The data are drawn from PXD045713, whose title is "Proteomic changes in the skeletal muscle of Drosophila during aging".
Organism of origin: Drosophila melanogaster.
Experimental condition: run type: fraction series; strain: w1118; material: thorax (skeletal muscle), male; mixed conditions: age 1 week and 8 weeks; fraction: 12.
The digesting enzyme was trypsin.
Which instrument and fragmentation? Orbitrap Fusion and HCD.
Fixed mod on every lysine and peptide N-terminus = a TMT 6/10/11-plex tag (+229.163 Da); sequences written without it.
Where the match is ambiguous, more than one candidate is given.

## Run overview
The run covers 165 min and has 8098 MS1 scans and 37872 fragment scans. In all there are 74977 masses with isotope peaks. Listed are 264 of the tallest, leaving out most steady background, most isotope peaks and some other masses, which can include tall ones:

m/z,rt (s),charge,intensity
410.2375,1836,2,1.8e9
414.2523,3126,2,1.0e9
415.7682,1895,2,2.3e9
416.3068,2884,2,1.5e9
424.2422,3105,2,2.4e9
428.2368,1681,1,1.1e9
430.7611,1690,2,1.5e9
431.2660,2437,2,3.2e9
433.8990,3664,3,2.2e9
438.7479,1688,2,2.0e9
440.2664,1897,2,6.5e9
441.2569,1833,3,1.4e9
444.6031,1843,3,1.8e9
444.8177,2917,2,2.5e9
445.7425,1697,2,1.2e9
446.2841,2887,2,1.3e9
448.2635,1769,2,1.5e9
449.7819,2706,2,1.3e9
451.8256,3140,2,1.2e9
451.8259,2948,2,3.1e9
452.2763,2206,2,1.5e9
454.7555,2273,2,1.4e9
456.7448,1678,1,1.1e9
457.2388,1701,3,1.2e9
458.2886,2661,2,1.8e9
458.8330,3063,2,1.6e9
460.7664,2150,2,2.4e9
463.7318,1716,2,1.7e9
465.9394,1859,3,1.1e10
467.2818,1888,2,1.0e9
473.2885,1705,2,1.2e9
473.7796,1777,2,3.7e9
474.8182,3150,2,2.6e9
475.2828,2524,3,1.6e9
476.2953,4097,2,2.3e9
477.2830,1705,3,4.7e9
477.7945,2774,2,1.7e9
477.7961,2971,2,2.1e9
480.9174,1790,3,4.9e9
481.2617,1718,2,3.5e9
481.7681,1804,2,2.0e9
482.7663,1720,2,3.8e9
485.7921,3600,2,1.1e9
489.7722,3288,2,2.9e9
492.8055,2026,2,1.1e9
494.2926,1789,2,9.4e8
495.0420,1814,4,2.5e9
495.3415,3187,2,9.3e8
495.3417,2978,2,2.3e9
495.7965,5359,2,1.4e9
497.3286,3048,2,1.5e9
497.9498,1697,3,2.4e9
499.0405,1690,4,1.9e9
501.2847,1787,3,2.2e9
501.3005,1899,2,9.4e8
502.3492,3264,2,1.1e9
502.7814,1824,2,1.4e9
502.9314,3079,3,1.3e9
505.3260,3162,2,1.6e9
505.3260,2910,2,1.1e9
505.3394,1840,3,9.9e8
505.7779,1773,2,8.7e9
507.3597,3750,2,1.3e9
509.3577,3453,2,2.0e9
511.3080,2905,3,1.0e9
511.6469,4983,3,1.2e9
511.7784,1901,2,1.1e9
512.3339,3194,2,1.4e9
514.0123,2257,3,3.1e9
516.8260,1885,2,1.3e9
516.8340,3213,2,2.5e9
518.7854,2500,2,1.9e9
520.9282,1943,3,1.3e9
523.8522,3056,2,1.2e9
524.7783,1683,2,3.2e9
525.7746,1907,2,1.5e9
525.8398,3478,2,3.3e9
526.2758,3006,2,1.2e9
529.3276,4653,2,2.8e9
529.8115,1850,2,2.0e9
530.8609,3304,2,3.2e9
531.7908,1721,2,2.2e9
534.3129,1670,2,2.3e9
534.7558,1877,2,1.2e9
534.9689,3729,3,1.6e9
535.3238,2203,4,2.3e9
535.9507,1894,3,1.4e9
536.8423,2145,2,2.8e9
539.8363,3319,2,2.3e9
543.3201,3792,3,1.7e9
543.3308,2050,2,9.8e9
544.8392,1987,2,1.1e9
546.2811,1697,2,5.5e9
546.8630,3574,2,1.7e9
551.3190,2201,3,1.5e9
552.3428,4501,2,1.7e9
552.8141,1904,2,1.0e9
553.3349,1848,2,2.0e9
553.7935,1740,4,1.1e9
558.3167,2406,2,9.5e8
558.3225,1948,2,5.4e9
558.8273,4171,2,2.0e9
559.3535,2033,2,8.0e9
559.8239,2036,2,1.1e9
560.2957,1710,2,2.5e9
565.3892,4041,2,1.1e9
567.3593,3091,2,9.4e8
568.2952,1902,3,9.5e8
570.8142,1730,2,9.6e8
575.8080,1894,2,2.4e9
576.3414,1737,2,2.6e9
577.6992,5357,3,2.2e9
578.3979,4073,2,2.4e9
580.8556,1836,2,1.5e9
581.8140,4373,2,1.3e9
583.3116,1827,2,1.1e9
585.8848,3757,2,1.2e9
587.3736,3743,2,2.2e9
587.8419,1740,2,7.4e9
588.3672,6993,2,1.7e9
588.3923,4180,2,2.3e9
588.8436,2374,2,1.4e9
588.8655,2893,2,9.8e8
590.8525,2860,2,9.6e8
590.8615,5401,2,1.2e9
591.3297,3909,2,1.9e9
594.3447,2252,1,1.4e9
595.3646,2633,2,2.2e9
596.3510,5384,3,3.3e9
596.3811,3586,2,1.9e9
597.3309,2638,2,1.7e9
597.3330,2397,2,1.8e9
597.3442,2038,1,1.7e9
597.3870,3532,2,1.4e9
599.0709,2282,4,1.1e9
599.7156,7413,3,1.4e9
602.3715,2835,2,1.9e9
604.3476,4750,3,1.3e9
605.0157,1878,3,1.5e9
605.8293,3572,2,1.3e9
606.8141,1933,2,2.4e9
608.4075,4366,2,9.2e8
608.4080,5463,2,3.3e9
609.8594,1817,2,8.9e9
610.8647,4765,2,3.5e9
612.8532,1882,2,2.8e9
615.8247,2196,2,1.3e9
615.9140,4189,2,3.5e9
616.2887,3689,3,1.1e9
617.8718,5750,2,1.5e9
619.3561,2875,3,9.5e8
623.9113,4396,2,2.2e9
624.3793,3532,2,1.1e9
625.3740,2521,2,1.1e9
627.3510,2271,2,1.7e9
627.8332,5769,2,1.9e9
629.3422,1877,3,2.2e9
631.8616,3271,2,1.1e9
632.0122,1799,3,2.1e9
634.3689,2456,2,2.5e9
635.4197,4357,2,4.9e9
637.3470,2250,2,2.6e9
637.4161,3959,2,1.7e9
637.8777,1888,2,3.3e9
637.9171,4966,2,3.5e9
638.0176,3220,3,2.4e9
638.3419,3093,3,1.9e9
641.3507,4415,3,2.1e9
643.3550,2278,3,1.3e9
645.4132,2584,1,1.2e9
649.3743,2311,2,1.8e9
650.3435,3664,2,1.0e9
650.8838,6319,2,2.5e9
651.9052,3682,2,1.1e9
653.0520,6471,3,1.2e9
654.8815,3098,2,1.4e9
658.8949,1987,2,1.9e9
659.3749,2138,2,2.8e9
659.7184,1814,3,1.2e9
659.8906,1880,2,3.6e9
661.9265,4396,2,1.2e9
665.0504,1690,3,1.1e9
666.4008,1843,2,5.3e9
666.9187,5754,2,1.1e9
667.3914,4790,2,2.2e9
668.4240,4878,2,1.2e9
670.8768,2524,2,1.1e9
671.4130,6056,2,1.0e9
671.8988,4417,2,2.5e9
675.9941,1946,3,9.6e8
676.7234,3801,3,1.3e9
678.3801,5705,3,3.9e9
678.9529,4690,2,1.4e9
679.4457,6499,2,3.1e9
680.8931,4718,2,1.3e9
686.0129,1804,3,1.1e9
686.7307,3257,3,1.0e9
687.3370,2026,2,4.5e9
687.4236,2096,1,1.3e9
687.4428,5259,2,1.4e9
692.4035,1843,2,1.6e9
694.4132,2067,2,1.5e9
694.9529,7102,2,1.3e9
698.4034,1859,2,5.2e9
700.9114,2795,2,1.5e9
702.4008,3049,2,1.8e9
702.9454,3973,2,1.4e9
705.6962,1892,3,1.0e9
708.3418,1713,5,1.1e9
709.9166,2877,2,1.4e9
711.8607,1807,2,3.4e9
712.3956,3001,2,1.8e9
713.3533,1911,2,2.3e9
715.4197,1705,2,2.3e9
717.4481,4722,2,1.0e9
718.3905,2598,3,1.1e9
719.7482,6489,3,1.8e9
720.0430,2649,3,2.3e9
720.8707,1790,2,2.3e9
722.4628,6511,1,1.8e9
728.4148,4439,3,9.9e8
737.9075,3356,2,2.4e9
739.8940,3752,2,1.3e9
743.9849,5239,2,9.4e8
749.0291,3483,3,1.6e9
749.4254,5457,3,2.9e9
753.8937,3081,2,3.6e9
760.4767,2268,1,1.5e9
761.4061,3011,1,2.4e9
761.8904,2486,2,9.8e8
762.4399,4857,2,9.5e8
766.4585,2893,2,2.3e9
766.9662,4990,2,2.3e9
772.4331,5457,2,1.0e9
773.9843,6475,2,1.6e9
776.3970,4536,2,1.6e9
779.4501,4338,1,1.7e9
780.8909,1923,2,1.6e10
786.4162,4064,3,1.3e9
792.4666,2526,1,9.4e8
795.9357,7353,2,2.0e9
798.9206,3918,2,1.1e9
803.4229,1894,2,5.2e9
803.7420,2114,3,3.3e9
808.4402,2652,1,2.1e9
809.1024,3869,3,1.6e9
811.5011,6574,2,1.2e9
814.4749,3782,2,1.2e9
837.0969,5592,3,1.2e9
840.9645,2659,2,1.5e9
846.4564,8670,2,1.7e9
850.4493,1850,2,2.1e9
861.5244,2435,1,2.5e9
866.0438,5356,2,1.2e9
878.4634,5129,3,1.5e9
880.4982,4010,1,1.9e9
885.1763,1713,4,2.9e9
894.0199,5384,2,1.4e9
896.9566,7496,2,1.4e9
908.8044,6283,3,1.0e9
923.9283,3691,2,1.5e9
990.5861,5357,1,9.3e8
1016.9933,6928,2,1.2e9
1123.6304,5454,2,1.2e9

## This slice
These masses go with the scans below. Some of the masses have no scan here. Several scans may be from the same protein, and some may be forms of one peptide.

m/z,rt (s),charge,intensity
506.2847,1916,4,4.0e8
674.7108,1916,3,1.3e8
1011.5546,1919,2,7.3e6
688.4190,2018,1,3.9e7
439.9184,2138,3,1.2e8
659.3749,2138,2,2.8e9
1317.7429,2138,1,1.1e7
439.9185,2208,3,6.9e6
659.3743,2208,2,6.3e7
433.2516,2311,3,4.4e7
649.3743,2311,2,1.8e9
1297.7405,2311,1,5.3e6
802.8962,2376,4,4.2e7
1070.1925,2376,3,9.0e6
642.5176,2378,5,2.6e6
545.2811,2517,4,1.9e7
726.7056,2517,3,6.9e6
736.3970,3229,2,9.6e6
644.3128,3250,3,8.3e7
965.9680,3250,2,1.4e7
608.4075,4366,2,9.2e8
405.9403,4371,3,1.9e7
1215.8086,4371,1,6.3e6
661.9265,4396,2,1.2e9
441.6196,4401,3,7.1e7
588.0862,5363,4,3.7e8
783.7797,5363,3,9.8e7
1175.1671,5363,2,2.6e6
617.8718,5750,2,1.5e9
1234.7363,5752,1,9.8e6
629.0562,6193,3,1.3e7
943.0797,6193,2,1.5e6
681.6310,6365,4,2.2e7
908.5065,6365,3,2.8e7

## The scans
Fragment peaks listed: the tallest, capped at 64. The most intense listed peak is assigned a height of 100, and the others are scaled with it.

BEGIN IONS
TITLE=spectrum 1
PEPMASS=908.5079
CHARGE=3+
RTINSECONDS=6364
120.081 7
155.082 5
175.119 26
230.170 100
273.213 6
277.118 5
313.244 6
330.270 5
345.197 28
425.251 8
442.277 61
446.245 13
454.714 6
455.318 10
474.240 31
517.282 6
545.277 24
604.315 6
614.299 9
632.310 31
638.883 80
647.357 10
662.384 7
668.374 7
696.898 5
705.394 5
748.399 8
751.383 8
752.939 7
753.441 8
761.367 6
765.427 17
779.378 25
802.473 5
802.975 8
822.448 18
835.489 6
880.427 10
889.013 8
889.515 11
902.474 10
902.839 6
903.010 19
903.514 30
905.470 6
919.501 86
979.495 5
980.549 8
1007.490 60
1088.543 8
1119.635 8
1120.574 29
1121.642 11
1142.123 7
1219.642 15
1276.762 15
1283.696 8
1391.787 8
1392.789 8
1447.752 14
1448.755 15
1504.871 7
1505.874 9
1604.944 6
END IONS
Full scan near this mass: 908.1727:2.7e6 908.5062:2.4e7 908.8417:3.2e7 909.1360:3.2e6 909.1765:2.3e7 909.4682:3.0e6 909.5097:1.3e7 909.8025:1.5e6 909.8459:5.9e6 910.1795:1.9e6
Ion assignments:
175.119 y1
442.277 y4
668.374 y6
765.427 y7
822.448 y8
919.501 y9
1276.762 y10
638.883 y10(2+)
1391.787 y11
1504.871 y12
752.939 y12(2+)
802.473 y13(2+)
345.197 b1
474.240 b2
545.277 b3
632.310 b4
779.378 b5
1007.490 b7
1120.574 b8
1219.642 b9
1447.752 b11
903.010 b12(2+)
425.251 y4-NH3
748.399 y7-NH3
902.474 y9-NH3
614.299 b4-H2O
761.367 b5-H2O
446.245 a2
517.282 a3
604.315 a4
751.383 a5
979.495 a7
902.839 precursor-NH3(3+)
155.082 PG internal
277.118 FE internal
455.318 KP internal
120.081 imm(F)
230.170 whole tag
753.441 y12(2+) isotope
802.975 y13(2+) isotope
903.514 b12(2+) isotope
1392.789 y11 isotope
1448.755 b11 isotope
1505.874 y12 isotope
Top candidate: DEASFEVIVLDKPGPPEGPLR
Reliability: very high, 99%
Protein: Bent, isoform I (bt, L0MN91)
Probable second peptide in the scan: ATSTGPGTADVNIEYIQDLSSLSR [z=3] - b5 647.357, y6 662.384, y8 905.470, b10 1088.543

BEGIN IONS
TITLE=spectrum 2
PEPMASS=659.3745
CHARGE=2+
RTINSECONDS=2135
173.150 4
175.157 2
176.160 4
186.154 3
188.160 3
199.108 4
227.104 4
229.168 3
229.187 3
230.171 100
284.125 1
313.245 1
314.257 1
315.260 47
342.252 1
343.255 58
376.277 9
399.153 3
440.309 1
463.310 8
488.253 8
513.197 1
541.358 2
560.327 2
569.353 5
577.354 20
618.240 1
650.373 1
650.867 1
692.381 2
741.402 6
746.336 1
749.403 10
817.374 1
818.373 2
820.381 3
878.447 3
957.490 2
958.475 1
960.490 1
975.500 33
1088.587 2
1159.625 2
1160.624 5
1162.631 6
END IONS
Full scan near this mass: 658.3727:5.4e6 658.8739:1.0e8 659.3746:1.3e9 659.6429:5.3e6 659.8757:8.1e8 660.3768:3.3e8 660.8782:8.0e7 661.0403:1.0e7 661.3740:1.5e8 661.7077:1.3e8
Ion assignments:
376.277 y1
463.310 y2
577.354 y3
692.381 y4
749.403 y5
878.447 y6
975.500 y7
488.253 y7(2+)
343.255 b1
440.309 b2
569.353 b3
741.402 b5
560.327 y3-NH3
957.490 y7-H2O
958.475 y7-NH3
315.260 a1
541.358 a3
650.373 precursor-H2O(2+)
650.867 precursor-NH3(2+)
199.108 PE-CO internal
227.104 PE internal
284.125 PEG internal
399.153 PEGD internal
513.197 PEGDN internal
230.171 whole tag
Top candidate: LPEGDNSK
Reliability: very high, 99%
Protein: Bent, isoform I (bt, L0MN91)

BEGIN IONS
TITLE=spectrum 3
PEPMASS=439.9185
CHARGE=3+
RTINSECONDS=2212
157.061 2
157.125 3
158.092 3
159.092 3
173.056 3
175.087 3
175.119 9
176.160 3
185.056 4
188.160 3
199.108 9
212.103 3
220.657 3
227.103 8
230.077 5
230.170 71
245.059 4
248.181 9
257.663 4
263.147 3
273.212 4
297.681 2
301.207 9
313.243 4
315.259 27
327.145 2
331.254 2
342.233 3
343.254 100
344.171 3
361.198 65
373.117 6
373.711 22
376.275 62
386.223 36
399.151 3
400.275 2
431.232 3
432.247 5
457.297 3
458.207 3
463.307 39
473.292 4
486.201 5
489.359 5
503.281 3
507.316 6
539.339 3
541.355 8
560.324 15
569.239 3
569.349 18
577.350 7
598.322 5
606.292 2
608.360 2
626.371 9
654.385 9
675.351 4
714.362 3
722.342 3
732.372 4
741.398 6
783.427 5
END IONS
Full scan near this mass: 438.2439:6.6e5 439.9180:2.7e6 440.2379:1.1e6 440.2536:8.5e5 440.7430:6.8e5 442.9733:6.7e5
Same neutral mass as scan 2, at another charge. Recurring here: scan 2's b1, b3, b5, y1, y2 and y3.
Ion assignments:
376.275 y1
463.307 y2
577.350 y3
343.254 b1
569.349 b3
626.371 b4
741.398 b5
560.324 y3-NH3
675.351 y4-NH3
732.372 y5-NH3
608.360 b4-H2O
315.259 a1
541.355 a3
173.056 GD internal
199.108 PE-CO internal
227.103 PE internal
230.077 DN internal
399.151 PEGD internal
230.170 whole tag
Top candidate: LPEGDNSK
Reliability: very high, 99%
Protein: Bent, isoform I (bt, L0MN91)

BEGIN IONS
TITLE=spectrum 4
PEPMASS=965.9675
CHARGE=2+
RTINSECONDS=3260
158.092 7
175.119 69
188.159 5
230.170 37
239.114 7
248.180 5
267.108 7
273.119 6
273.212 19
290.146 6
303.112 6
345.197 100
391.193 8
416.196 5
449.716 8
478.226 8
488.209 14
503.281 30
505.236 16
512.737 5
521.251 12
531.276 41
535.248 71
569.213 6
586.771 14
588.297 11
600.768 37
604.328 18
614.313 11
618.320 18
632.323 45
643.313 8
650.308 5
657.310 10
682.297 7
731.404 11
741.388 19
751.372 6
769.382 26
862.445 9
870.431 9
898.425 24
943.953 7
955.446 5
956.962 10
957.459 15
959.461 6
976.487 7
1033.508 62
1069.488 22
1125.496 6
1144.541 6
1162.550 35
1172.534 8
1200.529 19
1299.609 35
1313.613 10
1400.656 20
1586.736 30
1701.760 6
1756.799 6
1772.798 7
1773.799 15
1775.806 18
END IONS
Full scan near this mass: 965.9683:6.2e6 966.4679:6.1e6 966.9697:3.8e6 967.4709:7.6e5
Ion assignments:
175.119 y1
290.146 y2
391.193 y3
505.236 y4
618.320 y5
731.404 y6
862.445 y7
976.487 y8
1033.508 y9
1162.550 y10
1299.609 y11
650.308 y11(2+)
1400.656 y12
1586.736 y13
345.197 b1
531.276 b2
632.323 b3
769.382 b4
898.425 b5
955.446 b6
1069.488 b7
535.248 b7(2+)
1200.529 b8
600.768 b8(2+)
1313.613 b9
657.310 b9(2+)
1756.799 b13
158.092 y1-NH3
273.119 y2-NH3
488.209 y4-NH3
959.461 y8-NH3
1144.541 y10-H2O
614.313 b3-H2O
751.372 b4-H2O
503.281 a2
604.328 a3
741.388 a4
870.431 a5
1172.534 a8
956.962 precursor-H2O(2+)
957.459 precursor-NH3(2+)
239.114 TH internal
267.108 HE internal
303.112 GNM internal
416.196 GNMI internal
230.170 whole tag
Top candidate: DWTHEGNMIINTDR
Reliability: very high, 99%
Protein: Bent, isoform I (bt, L0MN91)

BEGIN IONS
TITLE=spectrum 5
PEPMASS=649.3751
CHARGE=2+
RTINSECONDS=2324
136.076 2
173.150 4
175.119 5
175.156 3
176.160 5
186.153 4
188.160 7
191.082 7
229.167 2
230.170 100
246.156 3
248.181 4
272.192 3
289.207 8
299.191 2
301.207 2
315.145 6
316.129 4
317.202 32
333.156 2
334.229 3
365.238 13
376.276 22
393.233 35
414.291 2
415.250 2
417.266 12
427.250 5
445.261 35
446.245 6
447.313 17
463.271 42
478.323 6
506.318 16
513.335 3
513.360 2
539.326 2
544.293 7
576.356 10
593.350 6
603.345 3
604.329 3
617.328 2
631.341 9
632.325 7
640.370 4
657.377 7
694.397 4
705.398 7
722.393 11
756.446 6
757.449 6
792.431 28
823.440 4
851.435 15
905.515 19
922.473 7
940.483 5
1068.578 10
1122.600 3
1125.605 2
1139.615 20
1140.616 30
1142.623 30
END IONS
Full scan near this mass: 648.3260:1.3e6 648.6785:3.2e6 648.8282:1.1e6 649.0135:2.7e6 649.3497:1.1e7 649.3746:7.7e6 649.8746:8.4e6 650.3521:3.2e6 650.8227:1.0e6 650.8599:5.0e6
Ion assignments:
376.276 y1
447.313 y2
576.356 y3
705.398 y4
792.431 y5
905.515 y6
393.233 b1
506.318 b2
593.350 b3
722.393 b4
851.435 b5
922.473 b6
365.238 a1
478.323 a2
694.397 a4
823.440 a5
640.370 precursor-H2O(2+)
136.076 imm(Y)
230.170 whole tag
Top candidate: YISEEAK
Reliability: very high, 99%
Protein: Bent, isoform I (bt, L0MN91)

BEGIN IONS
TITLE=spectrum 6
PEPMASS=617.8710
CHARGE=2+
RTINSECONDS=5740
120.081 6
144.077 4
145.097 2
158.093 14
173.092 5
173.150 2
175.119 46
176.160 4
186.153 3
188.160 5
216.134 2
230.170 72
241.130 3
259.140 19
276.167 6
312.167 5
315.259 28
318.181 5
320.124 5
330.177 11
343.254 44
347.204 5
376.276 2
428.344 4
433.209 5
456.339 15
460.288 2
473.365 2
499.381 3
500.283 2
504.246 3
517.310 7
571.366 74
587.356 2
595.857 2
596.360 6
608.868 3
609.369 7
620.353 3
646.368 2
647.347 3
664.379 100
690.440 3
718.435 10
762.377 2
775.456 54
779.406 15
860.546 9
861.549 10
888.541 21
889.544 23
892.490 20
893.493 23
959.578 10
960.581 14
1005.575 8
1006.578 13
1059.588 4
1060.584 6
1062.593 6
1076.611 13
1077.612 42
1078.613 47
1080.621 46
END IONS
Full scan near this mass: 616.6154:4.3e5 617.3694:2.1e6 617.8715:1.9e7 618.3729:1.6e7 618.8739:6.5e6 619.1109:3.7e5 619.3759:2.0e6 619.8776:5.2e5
Ion assignments:
175.119 y1
276.167 y2
347.204 y3
460.288 y4
517.310 y5
664.379 y6
779.406 y7
892.490 y8
343.254 b1
456.339 b2
571.366 b3
718.435 b4
775.456 b5
888.541 b6
959.578 b7
158.093 y1-NH3
259.140 y2-NH3
330.177 y3-NH3
500.283 y5-NH3
646.368 y6-H2O
647.347 y6-NH3
762.377 y7-NH3
315.259 a1
428.344 a2
690.440 a4
860.546 a6
608.868 precursor-H2O(2+)
145.097 AT-CO internal
173.092 AT internal
318.181 FGL internal
320.124 DFG internal
433.209 IDFG internal
120.081 imm(F)
230.170 whole tag
861.549 a6 isotope
889.544 b6 isotope
893.493 y8 isotope
Top candidate: LIDFGLATR
Reliability: very high, 99%
Protein: Bent, isoform I (bt, L0MN91)

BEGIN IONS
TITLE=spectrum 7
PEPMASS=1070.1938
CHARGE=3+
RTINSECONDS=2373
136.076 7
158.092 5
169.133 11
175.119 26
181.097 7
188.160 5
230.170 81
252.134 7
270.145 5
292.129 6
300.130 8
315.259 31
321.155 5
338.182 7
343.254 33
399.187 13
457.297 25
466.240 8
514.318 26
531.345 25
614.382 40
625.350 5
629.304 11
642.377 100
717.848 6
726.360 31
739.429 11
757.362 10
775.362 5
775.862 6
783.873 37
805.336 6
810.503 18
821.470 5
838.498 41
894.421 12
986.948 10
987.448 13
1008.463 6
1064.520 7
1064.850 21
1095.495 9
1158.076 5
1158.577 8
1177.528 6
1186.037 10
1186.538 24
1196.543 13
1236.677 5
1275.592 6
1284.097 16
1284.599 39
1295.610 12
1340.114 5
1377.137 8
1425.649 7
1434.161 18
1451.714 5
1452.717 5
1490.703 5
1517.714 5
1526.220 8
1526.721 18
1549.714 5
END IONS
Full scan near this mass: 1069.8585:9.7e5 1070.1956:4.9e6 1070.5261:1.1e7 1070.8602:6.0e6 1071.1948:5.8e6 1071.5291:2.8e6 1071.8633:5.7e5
Ion assignments:
175.119 y1
338.182 y2
466.240 y3
629.304 y4
757.362 y5
894.421 y6
1008.463 y7
1095.495 y8
1196.543 y9
1295.610 y10
1451.714 y11
726.360 y11(2+)
783.873 y12(2+)
986.948 y15(2+)
1186.037 y19(2+)
1284.097 y21(2+)
343.254 b1
457.297 b2
514.318 b3
642.377 b4
739.429 b5
838.498 b6
1236.677 b10
1158.076 b19(2+)
1517.714 b24(2+)
158.092 y1-NH3
321.155 y2-NH3
717.848 y11-NH3(2+)
1549.714 y12-NH3
775.362 y12-NH3(2+)
1177.528 y19-NH3(2+)
1275.592 y21-NH3(2+)
625.350 b4-NH3
821.470 b6-NH3
315.259 a1
614.382 a4
810.503 a6
1064.520 precursor-NH3(3+)
252.134 PTA-H2O internal
270.145 PTA internal
292.129 YQ internal
300.130 NGQ internal
399.187 PTAE internal
136.076 imm(Y)
230.170 whole tag
775.862 y12-NH3(2+) isotope
987.448 y15(2+) isotope
1064.850 precursor-NH3(3+) isotope
1158.577 b19(2+) isotope
1186.538 y19(2+) isotope
1284.599 y21(2+) isotope
1452.717 y11 isotope
Top candidate: INGQPVPTAEYQDDRVTSNHQYQYR
Reliability: very high, 99%
Protein: Bent, isoform I (bt, L0MN91)

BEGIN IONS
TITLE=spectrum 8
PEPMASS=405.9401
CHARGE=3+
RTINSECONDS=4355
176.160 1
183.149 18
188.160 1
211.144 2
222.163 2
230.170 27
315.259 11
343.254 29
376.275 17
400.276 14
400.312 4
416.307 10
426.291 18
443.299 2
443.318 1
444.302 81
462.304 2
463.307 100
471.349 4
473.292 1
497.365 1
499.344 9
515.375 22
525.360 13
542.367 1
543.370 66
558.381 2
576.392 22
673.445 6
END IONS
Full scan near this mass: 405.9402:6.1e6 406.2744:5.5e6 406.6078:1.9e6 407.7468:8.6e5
Ion assignments:
376.275 y1
463.307 y2
576.392 y3
673.445 y4
343.254 b1
444.302 b2
543.370 b3
558.381 y3-H2O
426.291 b2-H2O
525.360 b3-H2O
315.259 a1
416.307 a2
515.375 a3
183.149 PI-CO internal
211.144 PI internal
230.170 whole tag
Top candidate: LTVPISK
Reliability: very high, 99%
Protein: Bent, isoform I (bt, L0MN91)

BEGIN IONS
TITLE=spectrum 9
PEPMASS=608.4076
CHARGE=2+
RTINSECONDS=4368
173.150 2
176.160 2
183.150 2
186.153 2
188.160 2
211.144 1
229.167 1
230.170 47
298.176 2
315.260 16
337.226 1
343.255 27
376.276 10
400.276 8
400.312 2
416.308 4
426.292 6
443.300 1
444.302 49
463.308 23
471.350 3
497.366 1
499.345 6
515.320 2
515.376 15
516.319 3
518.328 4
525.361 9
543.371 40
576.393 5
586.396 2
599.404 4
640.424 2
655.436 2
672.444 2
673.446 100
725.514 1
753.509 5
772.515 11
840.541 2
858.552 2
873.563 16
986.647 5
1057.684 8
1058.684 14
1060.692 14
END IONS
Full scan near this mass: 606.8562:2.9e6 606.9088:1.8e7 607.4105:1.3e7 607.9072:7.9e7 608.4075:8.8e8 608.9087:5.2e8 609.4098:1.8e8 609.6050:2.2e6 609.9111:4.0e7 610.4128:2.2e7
The same neutral mass as scan 8, at another charge and at about the same time. Recurring here: that scan's b1, b2, b3, y1, y2, y3 and y4.
Ion assignments:
376.276 y1
463.308 y2
576.393 y3
673.446 y4
337.226 y4(2+)
772.515 y5
873.563 y6
343.255 b1
444.302 b2
543.371 b3
640.424 b4
753.509 b5
840.541 b6
655.436 y4-H2O
426.292 b2-H2O
525.361 b3-H2O
315.260 a1
416.308 a2
515.376 a3
725.514 a5
599.404 precursor-H2O(2+)
183.150 PI-CO internal
211.144 PI internal
298.176 TVP internal
230.170 whole tag
Top candidate: LTVPISK
Reliability: very high, 99%
Protein: Bent, isoform I (bt, L0MN91)

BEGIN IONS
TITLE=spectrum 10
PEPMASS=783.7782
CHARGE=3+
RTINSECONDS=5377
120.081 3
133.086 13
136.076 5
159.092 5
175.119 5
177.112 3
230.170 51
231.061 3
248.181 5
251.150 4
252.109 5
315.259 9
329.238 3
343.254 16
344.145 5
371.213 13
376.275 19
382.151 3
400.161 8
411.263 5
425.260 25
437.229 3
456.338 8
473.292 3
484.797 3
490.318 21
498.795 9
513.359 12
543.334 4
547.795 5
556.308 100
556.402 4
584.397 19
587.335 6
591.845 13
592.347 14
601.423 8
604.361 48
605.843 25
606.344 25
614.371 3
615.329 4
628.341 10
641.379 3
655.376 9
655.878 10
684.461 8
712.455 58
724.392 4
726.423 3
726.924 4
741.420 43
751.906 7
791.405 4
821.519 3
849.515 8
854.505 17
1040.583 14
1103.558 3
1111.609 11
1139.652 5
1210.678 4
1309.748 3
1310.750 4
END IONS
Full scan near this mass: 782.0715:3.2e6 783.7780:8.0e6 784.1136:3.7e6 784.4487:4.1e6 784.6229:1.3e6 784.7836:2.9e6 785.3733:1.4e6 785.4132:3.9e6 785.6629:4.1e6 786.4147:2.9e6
Ion assignments:
376.275 y1
490.318 y2
604.361 y3
741.420 y4
371.213 y4(2+)
854.505 y5
1040.583 y6
1139.652 y7
343.254 b1
456.338 b2
513.359 b3
584.397 b4
712.455 b5
849.515 b6
425.260 b6(2+)
498.795 b7(2+)
1111.609 b8
556.308 b8(2+)
1210.678 b9
605.843 b9(2+)
1309.748 b10
655.376 b10(2+)
473.292 y2-NH3
587.335 y3-NH3
724.392 y4-NH3
547.795 b8-NH3(2+)
315.259 a1
556.402 a4
684.461 a5
821.519 a6
251.150 LH internal
252.109 HN internal
400.161 HFD internal
437.229 WLH internal
120.081 imm(F)
159.092 imm(W)
230.170 whole tag
606.344 b9(2+) isotope
655.878 b10(2+) isotope
1310.750 b10 isotope
Top candidate: IIGAQHFDVVWLHNNK
Reliability: very high, 99%
Protein: Bent, isoform I (bt, L0MN91)

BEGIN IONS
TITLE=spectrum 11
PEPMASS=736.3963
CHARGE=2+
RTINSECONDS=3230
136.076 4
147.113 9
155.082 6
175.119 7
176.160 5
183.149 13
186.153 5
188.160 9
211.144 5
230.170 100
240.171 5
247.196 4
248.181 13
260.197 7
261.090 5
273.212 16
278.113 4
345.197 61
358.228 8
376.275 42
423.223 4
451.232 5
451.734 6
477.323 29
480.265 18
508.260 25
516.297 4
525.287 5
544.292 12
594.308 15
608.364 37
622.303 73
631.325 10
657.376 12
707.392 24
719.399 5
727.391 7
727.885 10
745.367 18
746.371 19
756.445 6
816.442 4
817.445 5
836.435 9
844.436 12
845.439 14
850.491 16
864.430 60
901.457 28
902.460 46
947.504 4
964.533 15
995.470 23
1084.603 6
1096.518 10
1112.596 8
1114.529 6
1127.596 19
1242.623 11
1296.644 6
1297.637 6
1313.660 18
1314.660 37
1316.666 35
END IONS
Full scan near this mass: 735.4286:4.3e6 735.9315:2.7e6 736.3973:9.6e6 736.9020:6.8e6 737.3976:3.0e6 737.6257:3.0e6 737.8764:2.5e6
Ion assignments:
376.275 y1
477.323 y2
608.364 y3
850.491 y5
964.533 y6
1127.596 y7
345.197 b1
508.260 b2
622.303 b3
864.430 b5
995.470 b6
1096.518 b7
719.399 y4-H2O
947.504 y6-NH3
480.265 a2
594.308 a3
836.435 a5
727.391 precursor-H2O(2+)
727.885 precursor-NH3(2+)
261.090 EM internal
278.113 YN internal
136.076 imm(Y)
230.170 whole tag
Top candidate: DYNIEMTK
Reliability: very high, 99%
Protein: GH01188p (Dmel\CG5886, Q9VBL3)

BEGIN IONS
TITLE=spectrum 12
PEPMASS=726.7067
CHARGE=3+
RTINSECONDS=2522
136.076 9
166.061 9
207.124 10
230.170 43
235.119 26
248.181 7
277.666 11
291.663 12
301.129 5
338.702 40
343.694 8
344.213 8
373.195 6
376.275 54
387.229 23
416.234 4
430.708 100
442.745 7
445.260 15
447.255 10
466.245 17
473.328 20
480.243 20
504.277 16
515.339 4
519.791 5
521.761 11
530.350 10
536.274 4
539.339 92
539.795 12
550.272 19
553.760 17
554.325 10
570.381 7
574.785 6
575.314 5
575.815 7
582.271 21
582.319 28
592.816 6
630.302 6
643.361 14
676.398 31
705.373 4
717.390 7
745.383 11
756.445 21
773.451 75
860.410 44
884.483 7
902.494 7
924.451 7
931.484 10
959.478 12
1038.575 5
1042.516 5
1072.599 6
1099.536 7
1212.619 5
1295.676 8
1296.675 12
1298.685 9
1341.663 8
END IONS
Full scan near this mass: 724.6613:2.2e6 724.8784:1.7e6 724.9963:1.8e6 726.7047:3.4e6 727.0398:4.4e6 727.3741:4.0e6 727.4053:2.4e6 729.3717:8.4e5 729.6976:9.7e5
Ion assignments:
376.275 y1
539.339 y2
676.398 y3
338.702 y3(2+)
773.451 y4
387.229 y4(2+)
902.494 y5
1072.599 y7
344.213 b1
445.260 b2
582.319 b3
291.663 b3(2+)
745.383 b4
373.195 b4(2+)
860.410 b5
430.708 b5(2+)
959.478 b6
480.243 b6(2+)
553.760 b7(2+)
582.271 b8(2+)
884.483 y5-H2O
442.745 y5-H2O(2+)
1042.516 b7-CH4SO
1099.536 b8-CH4SO
1212.619 b9-CH4SO
630.302 b9-NH3(2+)
1341.663 b10-CH4SO
554.325 a3
717.390 a4
931.484 a6
705.373 precursor-CH4SO(3+)
207.124 PH-CO internal
235.119 PH internal
301.129 HY internal
136.076 imm(Y)
230.170 whole tag
Top candidate: NTHYDVM[Oxidation]GLEPHYK
Reliability: very high, 99%
Protein: Bent, isoform I (bt, L0MN91)

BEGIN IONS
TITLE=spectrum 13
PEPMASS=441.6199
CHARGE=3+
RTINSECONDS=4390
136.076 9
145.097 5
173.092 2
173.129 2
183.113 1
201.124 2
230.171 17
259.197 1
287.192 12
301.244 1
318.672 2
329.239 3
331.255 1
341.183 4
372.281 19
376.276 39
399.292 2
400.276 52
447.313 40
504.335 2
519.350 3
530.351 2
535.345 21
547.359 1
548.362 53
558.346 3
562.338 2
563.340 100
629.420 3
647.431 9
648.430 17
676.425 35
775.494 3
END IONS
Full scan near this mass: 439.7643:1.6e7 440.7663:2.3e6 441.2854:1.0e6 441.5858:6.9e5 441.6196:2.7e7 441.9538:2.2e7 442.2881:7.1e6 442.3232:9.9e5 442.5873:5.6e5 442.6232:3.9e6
Ion assignments:
376.276 y1
447.313 y2
548.362 y3
647.431 y4
287.192 b1
400.276 b2
563.340 b3
676.425 b4
775.494 b5
530.351 y3-H2O
629.420 y4-H2O
259.197 a1
372.281 a2
535.345 a3
648.430 a4
145.097 TA-CO internal
173.092 TA internal
173.129 VT-CO internal
183.113 VT-H2O internal
201.124 VT internal
136.076 imm(Y)
230.171 whole tag
Top candidate: GIYIVTAK
Reliability: very high, 99%
Protein: Bent, isoform I (bt, L0MN91)

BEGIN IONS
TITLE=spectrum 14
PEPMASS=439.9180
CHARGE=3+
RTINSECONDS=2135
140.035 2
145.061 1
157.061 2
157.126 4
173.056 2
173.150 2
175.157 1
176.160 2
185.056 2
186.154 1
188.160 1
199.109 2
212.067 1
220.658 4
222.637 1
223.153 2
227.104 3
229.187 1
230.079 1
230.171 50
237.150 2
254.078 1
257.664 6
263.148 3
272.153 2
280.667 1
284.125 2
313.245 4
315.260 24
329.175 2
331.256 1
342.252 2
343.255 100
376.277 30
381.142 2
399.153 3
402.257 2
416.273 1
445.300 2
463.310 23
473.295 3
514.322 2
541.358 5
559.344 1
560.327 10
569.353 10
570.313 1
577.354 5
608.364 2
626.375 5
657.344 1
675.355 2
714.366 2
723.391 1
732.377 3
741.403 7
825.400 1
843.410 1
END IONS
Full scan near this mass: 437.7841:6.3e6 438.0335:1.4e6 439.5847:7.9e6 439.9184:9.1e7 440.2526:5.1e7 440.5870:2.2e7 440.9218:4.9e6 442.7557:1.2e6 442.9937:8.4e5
Same precursor as scan 3. Shared peaks include scan 3's b1, b3, b4, b5, y1, y2 and y3.
Ion assignments:
376.277 y1
463.310 y2
577.354 y3
343.255 b1
569.353 b3
626.375 b4
741.403 b5
445.300 y2-H2O
223.153 y2-H2O(2+)
559.344 y3-H2O
560.327 y3-NH3
280.667 y3-NH3(2+)
675.355 y4-NH3
732.377 y5-NH3
608.364 b4-H2O
723.391 b5-H2O
315.260 a1
541.358 a3
145.061 GD-CO internal
173.056 GD internal
199.109 PE-CO internal
227.104 PE internal
230.079 DN internal
284.125 PEG internal
399.153 PEGD internal
230.171 whole tag
Top candidate: LPEGDNSK
Reliability: very high, 99%
Protein: Bent, isoform I (bt, L0MN91)

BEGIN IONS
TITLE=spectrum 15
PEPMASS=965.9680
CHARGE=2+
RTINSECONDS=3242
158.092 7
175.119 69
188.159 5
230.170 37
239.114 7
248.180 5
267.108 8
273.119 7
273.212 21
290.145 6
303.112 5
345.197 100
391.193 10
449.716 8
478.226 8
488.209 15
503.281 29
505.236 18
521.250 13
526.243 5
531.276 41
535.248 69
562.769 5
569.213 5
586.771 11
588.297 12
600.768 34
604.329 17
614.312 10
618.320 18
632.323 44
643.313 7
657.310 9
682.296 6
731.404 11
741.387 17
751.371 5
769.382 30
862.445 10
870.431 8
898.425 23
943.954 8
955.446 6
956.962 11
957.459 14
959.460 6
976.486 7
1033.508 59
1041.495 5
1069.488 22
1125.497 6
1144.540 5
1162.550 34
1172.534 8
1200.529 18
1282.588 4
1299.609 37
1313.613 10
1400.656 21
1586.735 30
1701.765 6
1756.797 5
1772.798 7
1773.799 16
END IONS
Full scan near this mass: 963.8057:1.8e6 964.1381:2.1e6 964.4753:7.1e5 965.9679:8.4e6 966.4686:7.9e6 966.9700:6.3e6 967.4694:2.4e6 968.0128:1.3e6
Same precursor as scan 4 and at about the same time. The peaks in common include that scan's y6, y7, y8, y9, y10, y11, y12 and y13.
Ion assignments:
175.119 y1
290.145 y2
391.193 y3
505.236 y4
618.320 y5
731.404 y6
862.445 y7
976.486 y8
1033.508 y9
1162.550 y10
1299.609 y11
1400.656 y12
1586.735 y13
345.197 b1
531.276 b2
632.323 b3
769.382 b4
898.425 b5
955.446 b6
1069.488 b7
535.248 b7(2+)
1200.529 b8
600.768 b8(2+)
1313.613 b9
657.310 b9(2+)
158.092 y1-NH3
273.119 y2-NH3
488.209 y4-NH3
959.460 y8-NH3
1144.540 y10-H2O
1282.588 y11-NH3
614.312 b3-H2O
751.371 b4-H2O
526.243 b7-H2O(2+)
503.281 a2
604.329 a3
741.387 a4
870.431 a5
1041.495 a7
1172.534 a8
956.962 precursor-H2O(2+)
957.459 precursor-NH3(2+)
239.114 TH internal
267.108 HE internal
303.112 GNM internal
230.170 whole tag
Top candidate: DWTHEGNMIINTDR
Reliability: very high, 99%
Protein: Bent, isoform I (bt, L0MN91)

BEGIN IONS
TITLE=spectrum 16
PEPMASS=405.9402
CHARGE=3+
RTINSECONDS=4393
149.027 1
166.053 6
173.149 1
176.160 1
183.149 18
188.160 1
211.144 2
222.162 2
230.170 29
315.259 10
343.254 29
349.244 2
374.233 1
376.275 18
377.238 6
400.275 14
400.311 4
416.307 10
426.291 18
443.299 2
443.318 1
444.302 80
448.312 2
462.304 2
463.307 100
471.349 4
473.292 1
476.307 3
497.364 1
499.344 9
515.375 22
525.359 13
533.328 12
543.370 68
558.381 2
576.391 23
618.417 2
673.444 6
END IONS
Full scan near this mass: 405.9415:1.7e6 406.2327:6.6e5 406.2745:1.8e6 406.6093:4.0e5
The same precursor as scan 8. Shared peaks include that scan's b1, b2, b3, y1, y2, y3 and y4.
Ion assignments:
376.275 y1
463.307 y2
576.391 y3
673.444 y4
343.254 b1
444.302 b2
543.370 b3
558.381 y3-H2O
426.291 b2-H2O
525.359 b3-H2O
315.259 a1
416.307 a2
515.375 a3
183.149 PI-CO internal
211.144 PI internal
230.170 whole tag
Top candidate: LTVPISK
Reliability: very high, 99%
Protein: Bent, isoform I (bt, L0MN91)

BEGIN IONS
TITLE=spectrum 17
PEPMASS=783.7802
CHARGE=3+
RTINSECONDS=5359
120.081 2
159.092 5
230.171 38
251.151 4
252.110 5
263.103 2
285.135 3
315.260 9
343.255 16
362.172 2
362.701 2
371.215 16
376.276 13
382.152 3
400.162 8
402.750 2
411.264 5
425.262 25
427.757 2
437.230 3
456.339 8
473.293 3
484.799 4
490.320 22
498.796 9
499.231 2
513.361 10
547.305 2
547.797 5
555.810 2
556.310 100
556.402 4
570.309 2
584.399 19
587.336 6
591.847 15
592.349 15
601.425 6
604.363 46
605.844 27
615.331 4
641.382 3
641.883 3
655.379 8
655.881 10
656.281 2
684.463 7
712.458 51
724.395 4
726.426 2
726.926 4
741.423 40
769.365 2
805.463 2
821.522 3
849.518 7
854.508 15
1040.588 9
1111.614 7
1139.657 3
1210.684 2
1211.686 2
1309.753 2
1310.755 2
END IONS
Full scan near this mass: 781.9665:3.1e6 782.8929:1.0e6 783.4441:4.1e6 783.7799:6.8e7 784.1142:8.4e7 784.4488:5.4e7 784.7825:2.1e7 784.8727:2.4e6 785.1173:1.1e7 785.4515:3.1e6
The same precursor as scan 10 and at about the same time. Shared peaks include scan 10's y1, y2, y3, y4, y4(2+), y5, y6 and y7.
Ion assignments:
376.276 y1
490.320 y2
604.363 y3
741.423 y4
371.215 y4(2+)
854.508 y5
427.757 y5(2+)
1040.588 y6
1139.657 y7
343.255 b1
456.339 b2
513.361 b3
584.399 b4
712.458 b5
849.518 b6
425.262 b6(2+)
498.796 b7(2+)
1111.614 b8
556.310 b8(2+)
1210.684 b9
605.844 b9(2+)
1309.753 b10
655.379 b10(2+)
473.293 y2-NH3
587.336 y3-NH3
724.395 y4-NH3
362.701 y4-NH3(2+)
547.305 b8-H2O(2+)
547.797 b8-NH3(2+)
315.260 a1
556.402 a4
684.463 a5
821.522 a6
251.151 LH internal
252.110 HN internal
263.103 FD internal
285.135 HF internal
362.172 FDV internal
400.162 HFD internal
437.230 WLH internal
499.231 HFDV internal
120.081 imm(F)
159.092 imm(W)
230.171 whole tag
655.881 b10(2+) isotope
1211.686 b9 isotope
1310.755 b10 isotope
Top candidate: IIGAQHFDVVWLHNNK
Reliability: very high, 99%
Protein: Bent, isoform I (bt, L0MN91)

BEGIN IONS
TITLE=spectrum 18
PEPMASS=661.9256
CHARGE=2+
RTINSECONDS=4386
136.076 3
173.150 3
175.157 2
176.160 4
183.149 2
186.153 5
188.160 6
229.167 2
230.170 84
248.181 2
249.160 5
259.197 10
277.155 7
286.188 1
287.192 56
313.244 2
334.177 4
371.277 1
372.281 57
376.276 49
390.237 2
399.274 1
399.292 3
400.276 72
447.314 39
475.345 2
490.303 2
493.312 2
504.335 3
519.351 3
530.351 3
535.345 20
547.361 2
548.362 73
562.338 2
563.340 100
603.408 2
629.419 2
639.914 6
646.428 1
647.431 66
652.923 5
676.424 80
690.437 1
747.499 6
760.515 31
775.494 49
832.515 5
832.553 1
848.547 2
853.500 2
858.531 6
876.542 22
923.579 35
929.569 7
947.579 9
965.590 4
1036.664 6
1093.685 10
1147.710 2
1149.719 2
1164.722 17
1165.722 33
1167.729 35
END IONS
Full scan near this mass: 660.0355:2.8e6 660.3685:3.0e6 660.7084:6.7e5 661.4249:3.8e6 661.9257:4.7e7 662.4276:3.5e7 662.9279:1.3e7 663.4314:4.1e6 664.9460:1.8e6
Same neutral mass as scan 13, at another charge and at about the same time. Recurring here: that scan's b2, b3, b4, b5, y1, y2, y3 and y4.
Ion assignments:
376.276 y1
447.314 y2
548.362 y3
647.431 y4
760.515 y5
923.579 y6
1036.664 y7
287.192 b1
400.276 b2
563.340 b3
676.424 b4
775.494 b5
876.542 b6
947.579 b7
530.351 y3-H2O
629.419 y4-H2O
858.531 b6-H2O
929.569 b7-H2O
259.197 a1
372.281 a2
535.345 a3
747.499 a5
848.547 a6
652.923 precursor-H2O(2+)
249.160 IY-CO internal
277.155 IY internal
390.237 IYI internal
136.076 imm(Y)
230.170 whole tag
Top candidate: GIYIVTAK
Reliability: very high, 99%
Protein: Bent, isoform I (bt, L0MN91)

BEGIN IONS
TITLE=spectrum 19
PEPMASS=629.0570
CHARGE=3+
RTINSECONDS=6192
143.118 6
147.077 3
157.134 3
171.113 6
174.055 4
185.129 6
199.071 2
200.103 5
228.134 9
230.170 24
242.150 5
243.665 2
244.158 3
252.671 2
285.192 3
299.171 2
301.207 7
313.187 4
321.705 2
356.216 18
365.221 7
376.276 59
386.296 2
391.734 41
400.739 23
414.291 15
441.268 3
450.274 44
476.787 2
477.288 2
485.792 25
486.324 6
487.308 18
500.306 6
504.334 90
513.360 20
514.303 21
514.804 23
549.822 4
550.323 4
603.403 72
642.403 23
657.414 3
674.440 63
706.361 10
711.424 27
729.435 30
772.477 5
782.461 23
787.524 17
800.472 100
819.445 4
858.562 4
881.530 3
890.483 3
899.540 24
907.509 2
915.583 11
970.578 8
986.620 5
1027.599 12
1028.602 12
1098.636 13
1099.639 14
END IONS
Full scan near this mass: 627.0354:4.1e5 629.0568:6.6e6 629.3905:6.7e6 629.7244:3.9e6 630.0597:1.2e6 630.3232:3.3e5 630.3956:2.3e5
Ion assignments:
376.276 y1
504.334 y2
252.671 y2(2+)
603.403 y3
674.440 y4
787.524 y5
858.562 y6
915.583 y7
986.620 y8
301.207 b1
414.291 b2
513.360 b3
642.403 b4
729.435 b5
800.472 b6
899.540 b7
970.578 b8
1027.599 b9
1098.636 b10
486.324 y2-H2O
487.308 y2-NH3
244.158 y2-NH3(2+)
657.414 y4-NH3
711.424 b5-H2O
782.461 b6-H2O
881.530 b7-H2O
386.296 a2
772.477 a6
143.118 AV-CO internal
157.134 AL-CO internal
171.113 AV internal
185.129 AL internal
200.103 AGA internal
228.134 VQ internal
242.150 AVA internal
299.171 AVQ internal
313.187 AGAL internal
230.170 whole tag
1028.602 b9 isotope
1099.639 b10 isotope
Top candidate: AIVESAVAGALAVQK
Reliability: very high, 99%
Protein: Gag protein (gag, O01350)

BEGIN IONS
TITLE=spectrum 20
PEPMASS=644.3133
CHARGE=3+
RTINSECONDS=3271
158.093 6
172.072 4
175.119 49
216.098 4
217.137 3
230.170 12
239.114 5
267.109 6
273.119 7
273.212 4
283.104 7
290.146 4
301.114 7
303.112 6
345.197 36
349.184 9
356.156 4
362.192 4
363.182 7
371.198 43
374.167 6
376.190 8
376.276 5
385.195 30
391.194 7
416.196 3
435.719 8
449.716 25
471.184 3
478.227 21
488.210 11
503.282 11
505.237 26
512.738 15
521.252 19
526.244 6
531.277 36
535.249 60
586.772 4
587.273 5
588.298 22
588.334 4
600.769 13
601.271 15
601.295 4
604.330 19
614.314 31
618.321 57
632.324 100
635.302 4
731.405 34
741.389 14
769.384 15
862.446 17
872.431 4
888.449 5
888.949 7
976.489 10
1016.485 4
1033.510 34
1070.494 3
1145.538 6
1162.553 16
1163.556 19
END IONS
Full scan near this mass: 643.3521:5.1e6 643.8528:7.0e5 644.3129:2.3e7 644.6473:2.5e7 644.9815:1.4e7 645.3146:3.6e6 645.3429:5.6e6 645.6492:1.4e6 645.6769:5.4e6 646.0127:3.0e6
Same neutral mass as scan 4, in a different charge state and at about the same time. Shared peaks include that scan's y3, y4, y5, y6, y7, y8, y9 and y10.
Ion assignments:
175.119 y1
290.146 y2
391.194 y3
505.237 y4
618.321 y5
731.405 y6
862.446 y7
976.489 y8
1033.510 y9
1162.553 y10
345.197 b1
531.277 b2
632.324 b3
769.384 b4
385.195 b4(2+)
449.716 b5(2+)
478.227 b6(2+)
535.249 b7(2+)
600.769 b8(2+)
158.093 y1-NH3
273.119 y2-NH3
374.167 y3-NH3
488.210 y4-NH3
601.295 y5-NH3
1016.485 y9-NH3
614.314 b3-H2O
376.190 b4-H2O(2+)
526.244 b7-H2O(2+)
503.282 a2
604.330 a3
741.389 a4
172.072 GN internal
216.098 NT internal
239.114 TH internal
267.109 HE internal
283.104 EGN-H2O internal
301.114 EGN internal
303.112 GNM internal
416.196 GNMI internal
230.170 whole tag
601.271 b8(2+) isotope
1163.556 y10 isotope
Top candidate: DWTHEGNMIINTDR
Reliability: very high, 99%
Protein: Bent, isoform I (bt, L0MN91)

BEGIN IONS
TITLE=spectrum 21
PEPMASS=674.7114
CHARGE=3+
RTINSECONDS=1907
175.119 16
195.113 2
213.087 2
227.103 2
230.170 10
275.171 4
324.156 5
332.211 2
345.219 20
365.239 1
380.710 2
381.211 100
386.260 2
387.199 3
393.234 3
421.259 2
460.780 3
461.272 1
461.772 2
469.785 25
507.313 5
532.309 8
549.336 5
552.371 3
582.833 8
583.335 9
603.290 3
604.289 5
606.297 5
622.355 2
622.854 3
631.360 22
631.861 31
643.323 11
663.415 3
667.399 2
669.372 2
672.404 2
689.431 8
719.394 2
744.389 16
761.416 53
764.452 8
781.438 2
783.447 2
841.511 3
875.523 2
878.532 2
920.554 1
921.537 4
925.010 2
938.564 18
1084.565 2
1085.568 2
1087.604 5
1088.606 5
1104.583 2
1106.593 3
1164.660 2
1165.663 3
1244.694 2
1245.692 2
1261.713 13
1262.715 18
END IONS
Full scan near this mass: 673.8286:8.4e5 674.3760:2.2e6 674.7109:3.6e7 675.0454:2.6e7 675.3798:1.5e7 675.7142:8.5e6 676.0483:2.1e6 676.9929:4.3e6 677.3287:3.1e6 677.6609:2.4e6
Ion assignments:
175.119 y1
387.199 y3
841.511 y5
421.259 y5(2+)
938.564 y6
469.785 y6(2+)
1164.660 y8
582.833 y8(2+)
1261.713 y9
631.360 y9(2+)
393.234 b1
549.336 b2
275.171 b2(2+)
761.416 b4
381.211 b4(2+)
1084.565 b7
920.554 y6-H2O
921.537 y6-NH3
460.780 y6-H2O(2+)
461.272 y6-NH3(2+)
1244.694 y9-NH3
622.355 y9-H2O(2+)
532.309 b2-NH3
744.389 b4-NH3
365.239 a1
195.113 PP internal
213.087 PD internal
227.103 PE internal
324.156 PPE internal
552.371 PPK internal
667.399 PKPD internal
764.452 PPKPD internal
875.523 PPEPPK internal
230.170 whole tag
461.772 y6-NH3(2+) isotope
583.335 y8(2+) isotope
622.854 y9-H2O(2+) isotope
631.861 y9(2+) isotope
1085.568 b7 isotope
1165.663 y8 isotope
1245.692 y9-NH3 isotope
1262.715 y9 isotope
Top candidate: YRPDPPEPPKPDR
Reliability: very high, 99%
Protein: Bent, isoform I (bt, L0MN91)

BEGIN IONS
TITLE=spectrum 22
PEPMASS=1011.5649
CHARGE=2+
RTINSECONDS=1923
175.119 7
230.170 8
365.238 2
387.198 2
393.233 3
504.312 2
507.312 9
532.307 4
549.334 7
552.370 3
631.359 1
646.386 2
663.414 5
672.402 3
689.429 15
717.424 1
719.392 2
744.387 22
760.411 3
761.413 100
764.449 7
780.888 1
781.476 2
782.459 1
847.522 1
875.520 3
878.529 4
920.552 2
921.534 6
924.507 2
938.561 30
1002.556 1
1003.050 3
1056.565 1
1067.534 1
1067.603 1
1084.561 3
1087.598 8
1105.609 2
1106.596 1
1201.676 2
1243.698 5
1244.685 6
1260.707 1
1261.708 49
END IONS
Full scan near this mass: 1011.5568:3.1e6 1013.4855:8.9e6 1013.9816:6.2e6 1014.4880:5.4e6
Same neutral mass as scan 21, in a different charge state and at about the same time. The peaks in common include scan 21's b2, b4, b7, y1, y3, y6, y9 and y9(2+).
Ion assignments:
175.119 y1
387.198 y3
938.561 y6
1067.603 y7
1261.708 y9
631.359 y9(2+)
393.233 b1
549.334 b2
646.386 b3
761.413 b4
1084.561 b7
924.507 b12(2+)
920.552 y6-H2O
921.534 y6-NH3
1243.698 y9-H2O
1244.685 y9-NH3
532.307 b2-NH3
744.387 b4-NH3
1067.534 b7-NH3
365.238 a1
1056.565 a7
1002.556 precursor-H2O(2+)
1003.050 precursor-NH3(2+)
552.370 PPK internal
764.449 PPKPD internal
875.520 PPEPPK internal
230.170 whole tag
Top candidate: YRPDPPEPPKPDR
Reliability: very high, 99%
Protein: Bent, isoform I (bt, L0MN91)

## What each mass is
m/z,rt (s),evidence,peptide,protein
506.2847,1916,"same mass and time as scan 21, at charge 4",YRPDPPEPPKPDR,"Bent, isoform I (L0MN91)"
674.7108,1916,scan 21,YRPDPPEPPKPDR,"Bent, isoform I (L0MN91)"
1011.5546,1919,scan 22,YRPDPPEPPKPDR,"Bent, isoform I (L0MN91)"
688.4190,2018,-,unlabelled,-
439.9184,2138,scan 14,LPEGDNSK,"Bent, isoform I (L0MN91)"
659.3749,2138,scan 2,LPEGDNSK,"Bent, isoform I (L0MN91)"
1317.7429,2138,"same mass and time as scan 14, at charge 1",LPEGDNSK,"Bent, isoform I (L0MN91)"
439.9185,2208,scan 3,LPEGDNSK,"Bent, isoform I (L0MN91)"
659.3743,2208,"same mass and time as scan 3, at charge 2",LPEGDNSK,"Bent, isoform I (L0MN91)"
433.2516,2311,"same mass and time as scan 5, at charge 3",YISEEAK,"Bent, isoform I (L0MN91)"
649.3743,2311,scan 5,YISEEAK,"Bent, isoform I (L0MN91)"
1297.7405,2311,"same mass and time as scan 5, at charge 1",YISEEAK,"Bent, isoform I (L0MN91)"
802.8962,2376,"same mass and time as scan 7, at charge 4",INGQPVPTAEYQDDRVTSNHQYQYR,"Bent, isoform I (L0MN91)"
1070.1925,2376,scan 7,INGQPVPTAEYQDDRVTSNHQYQYR,"Bent, isoform I (L0MN91)"
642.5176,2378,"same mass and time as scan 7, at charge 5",INGQPVPTAEYQDDRVTSNHQYQYR,"Bent, isoform I (L0MN91)"
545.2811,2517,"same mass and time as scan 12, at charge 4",NTHYDVM[Oxidation]GLEPHYK,"Bent, isoform I (L0MN91)"
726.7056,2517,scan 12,NTHYDVM[Oxidation]GLEPHYK,"Bent, isoform I (L0MN91)"
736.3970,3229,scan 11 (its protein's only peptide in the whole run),DYNIEMTK,GH01188p (Q9VBL3) (rests on one peptide)
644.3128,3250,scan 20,DWTHEGNMIINTDR,"Bent, isoform I (L0MN91)"
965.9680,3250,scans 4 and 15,DWTHEGNMIINTDR,"Bent, isoform I (L0MN91)"
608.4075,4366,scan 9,LTVPISK,"Bent, isoform I (L0MN91)"
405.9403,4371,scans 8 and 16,LTVPISK,"Bent, isoform I (L0MN91)"
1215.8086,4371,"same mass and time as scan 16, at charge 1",LTVPISK,"Bent, isoform I (L0MN91)"
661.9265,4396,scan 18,GIYIVTAK,"Bent, isoform I (L0MN91)"
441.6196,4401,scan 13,GIYIVTAK,"Bent, isoform I (L0MN91)"
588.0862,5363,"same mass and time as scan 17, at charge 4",IIGAQHFDVVWLHNNK,"Bent, isoform I (L0MN91)"
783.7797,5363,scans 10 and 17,IIGAQHFDVVWLHNNK,"Bent, isoform I (L0MN91)"
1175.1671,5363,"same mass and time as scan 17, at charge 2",IIGAQHFDVVWLHNNK,"Bent, isoform I (L0MN91)"
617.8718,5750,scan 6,LIDFGLATR,"Bent, isoform I (L0MN91)"
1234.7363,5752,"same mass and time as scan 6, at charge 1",LIDFGLATR,"Bent, isoform I (L0MN91)"
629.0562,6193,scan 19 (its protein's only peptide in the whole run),AIVESAVAGALAVQK,gag (rests on one peptide)
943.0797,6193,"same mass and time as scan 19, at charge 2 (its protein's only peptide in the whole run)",AIVESAVAGALAVQK,gag (rests on one peptide)
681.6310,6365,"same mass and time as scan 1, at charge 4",DEASFEVIVLDKPGPPEGPLR,"Bent, isoform I (L0MN91)"
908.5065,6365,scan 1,DEASFEVIVLDKPGPPEGPLR,"Bent, isoform I (L0MN91)"

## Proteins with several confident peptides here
- Scans 1, 2, 3, 4, 5, 6, 7, 8, 9, 10, 12, 13, 14, 15, 16, 17, 18, 20, 21 and 22: 11 peptides of Bent, isoform I (bt, L0MN91). These scans cover residues 3797-3804, 4082-4088, 4106-4126, 5242-5255, 6044-6068, 6390-6402, 6938-6951, 7292-7299, 8061-8069, 8145-8151 and 8696-8711 of its 8866 residues.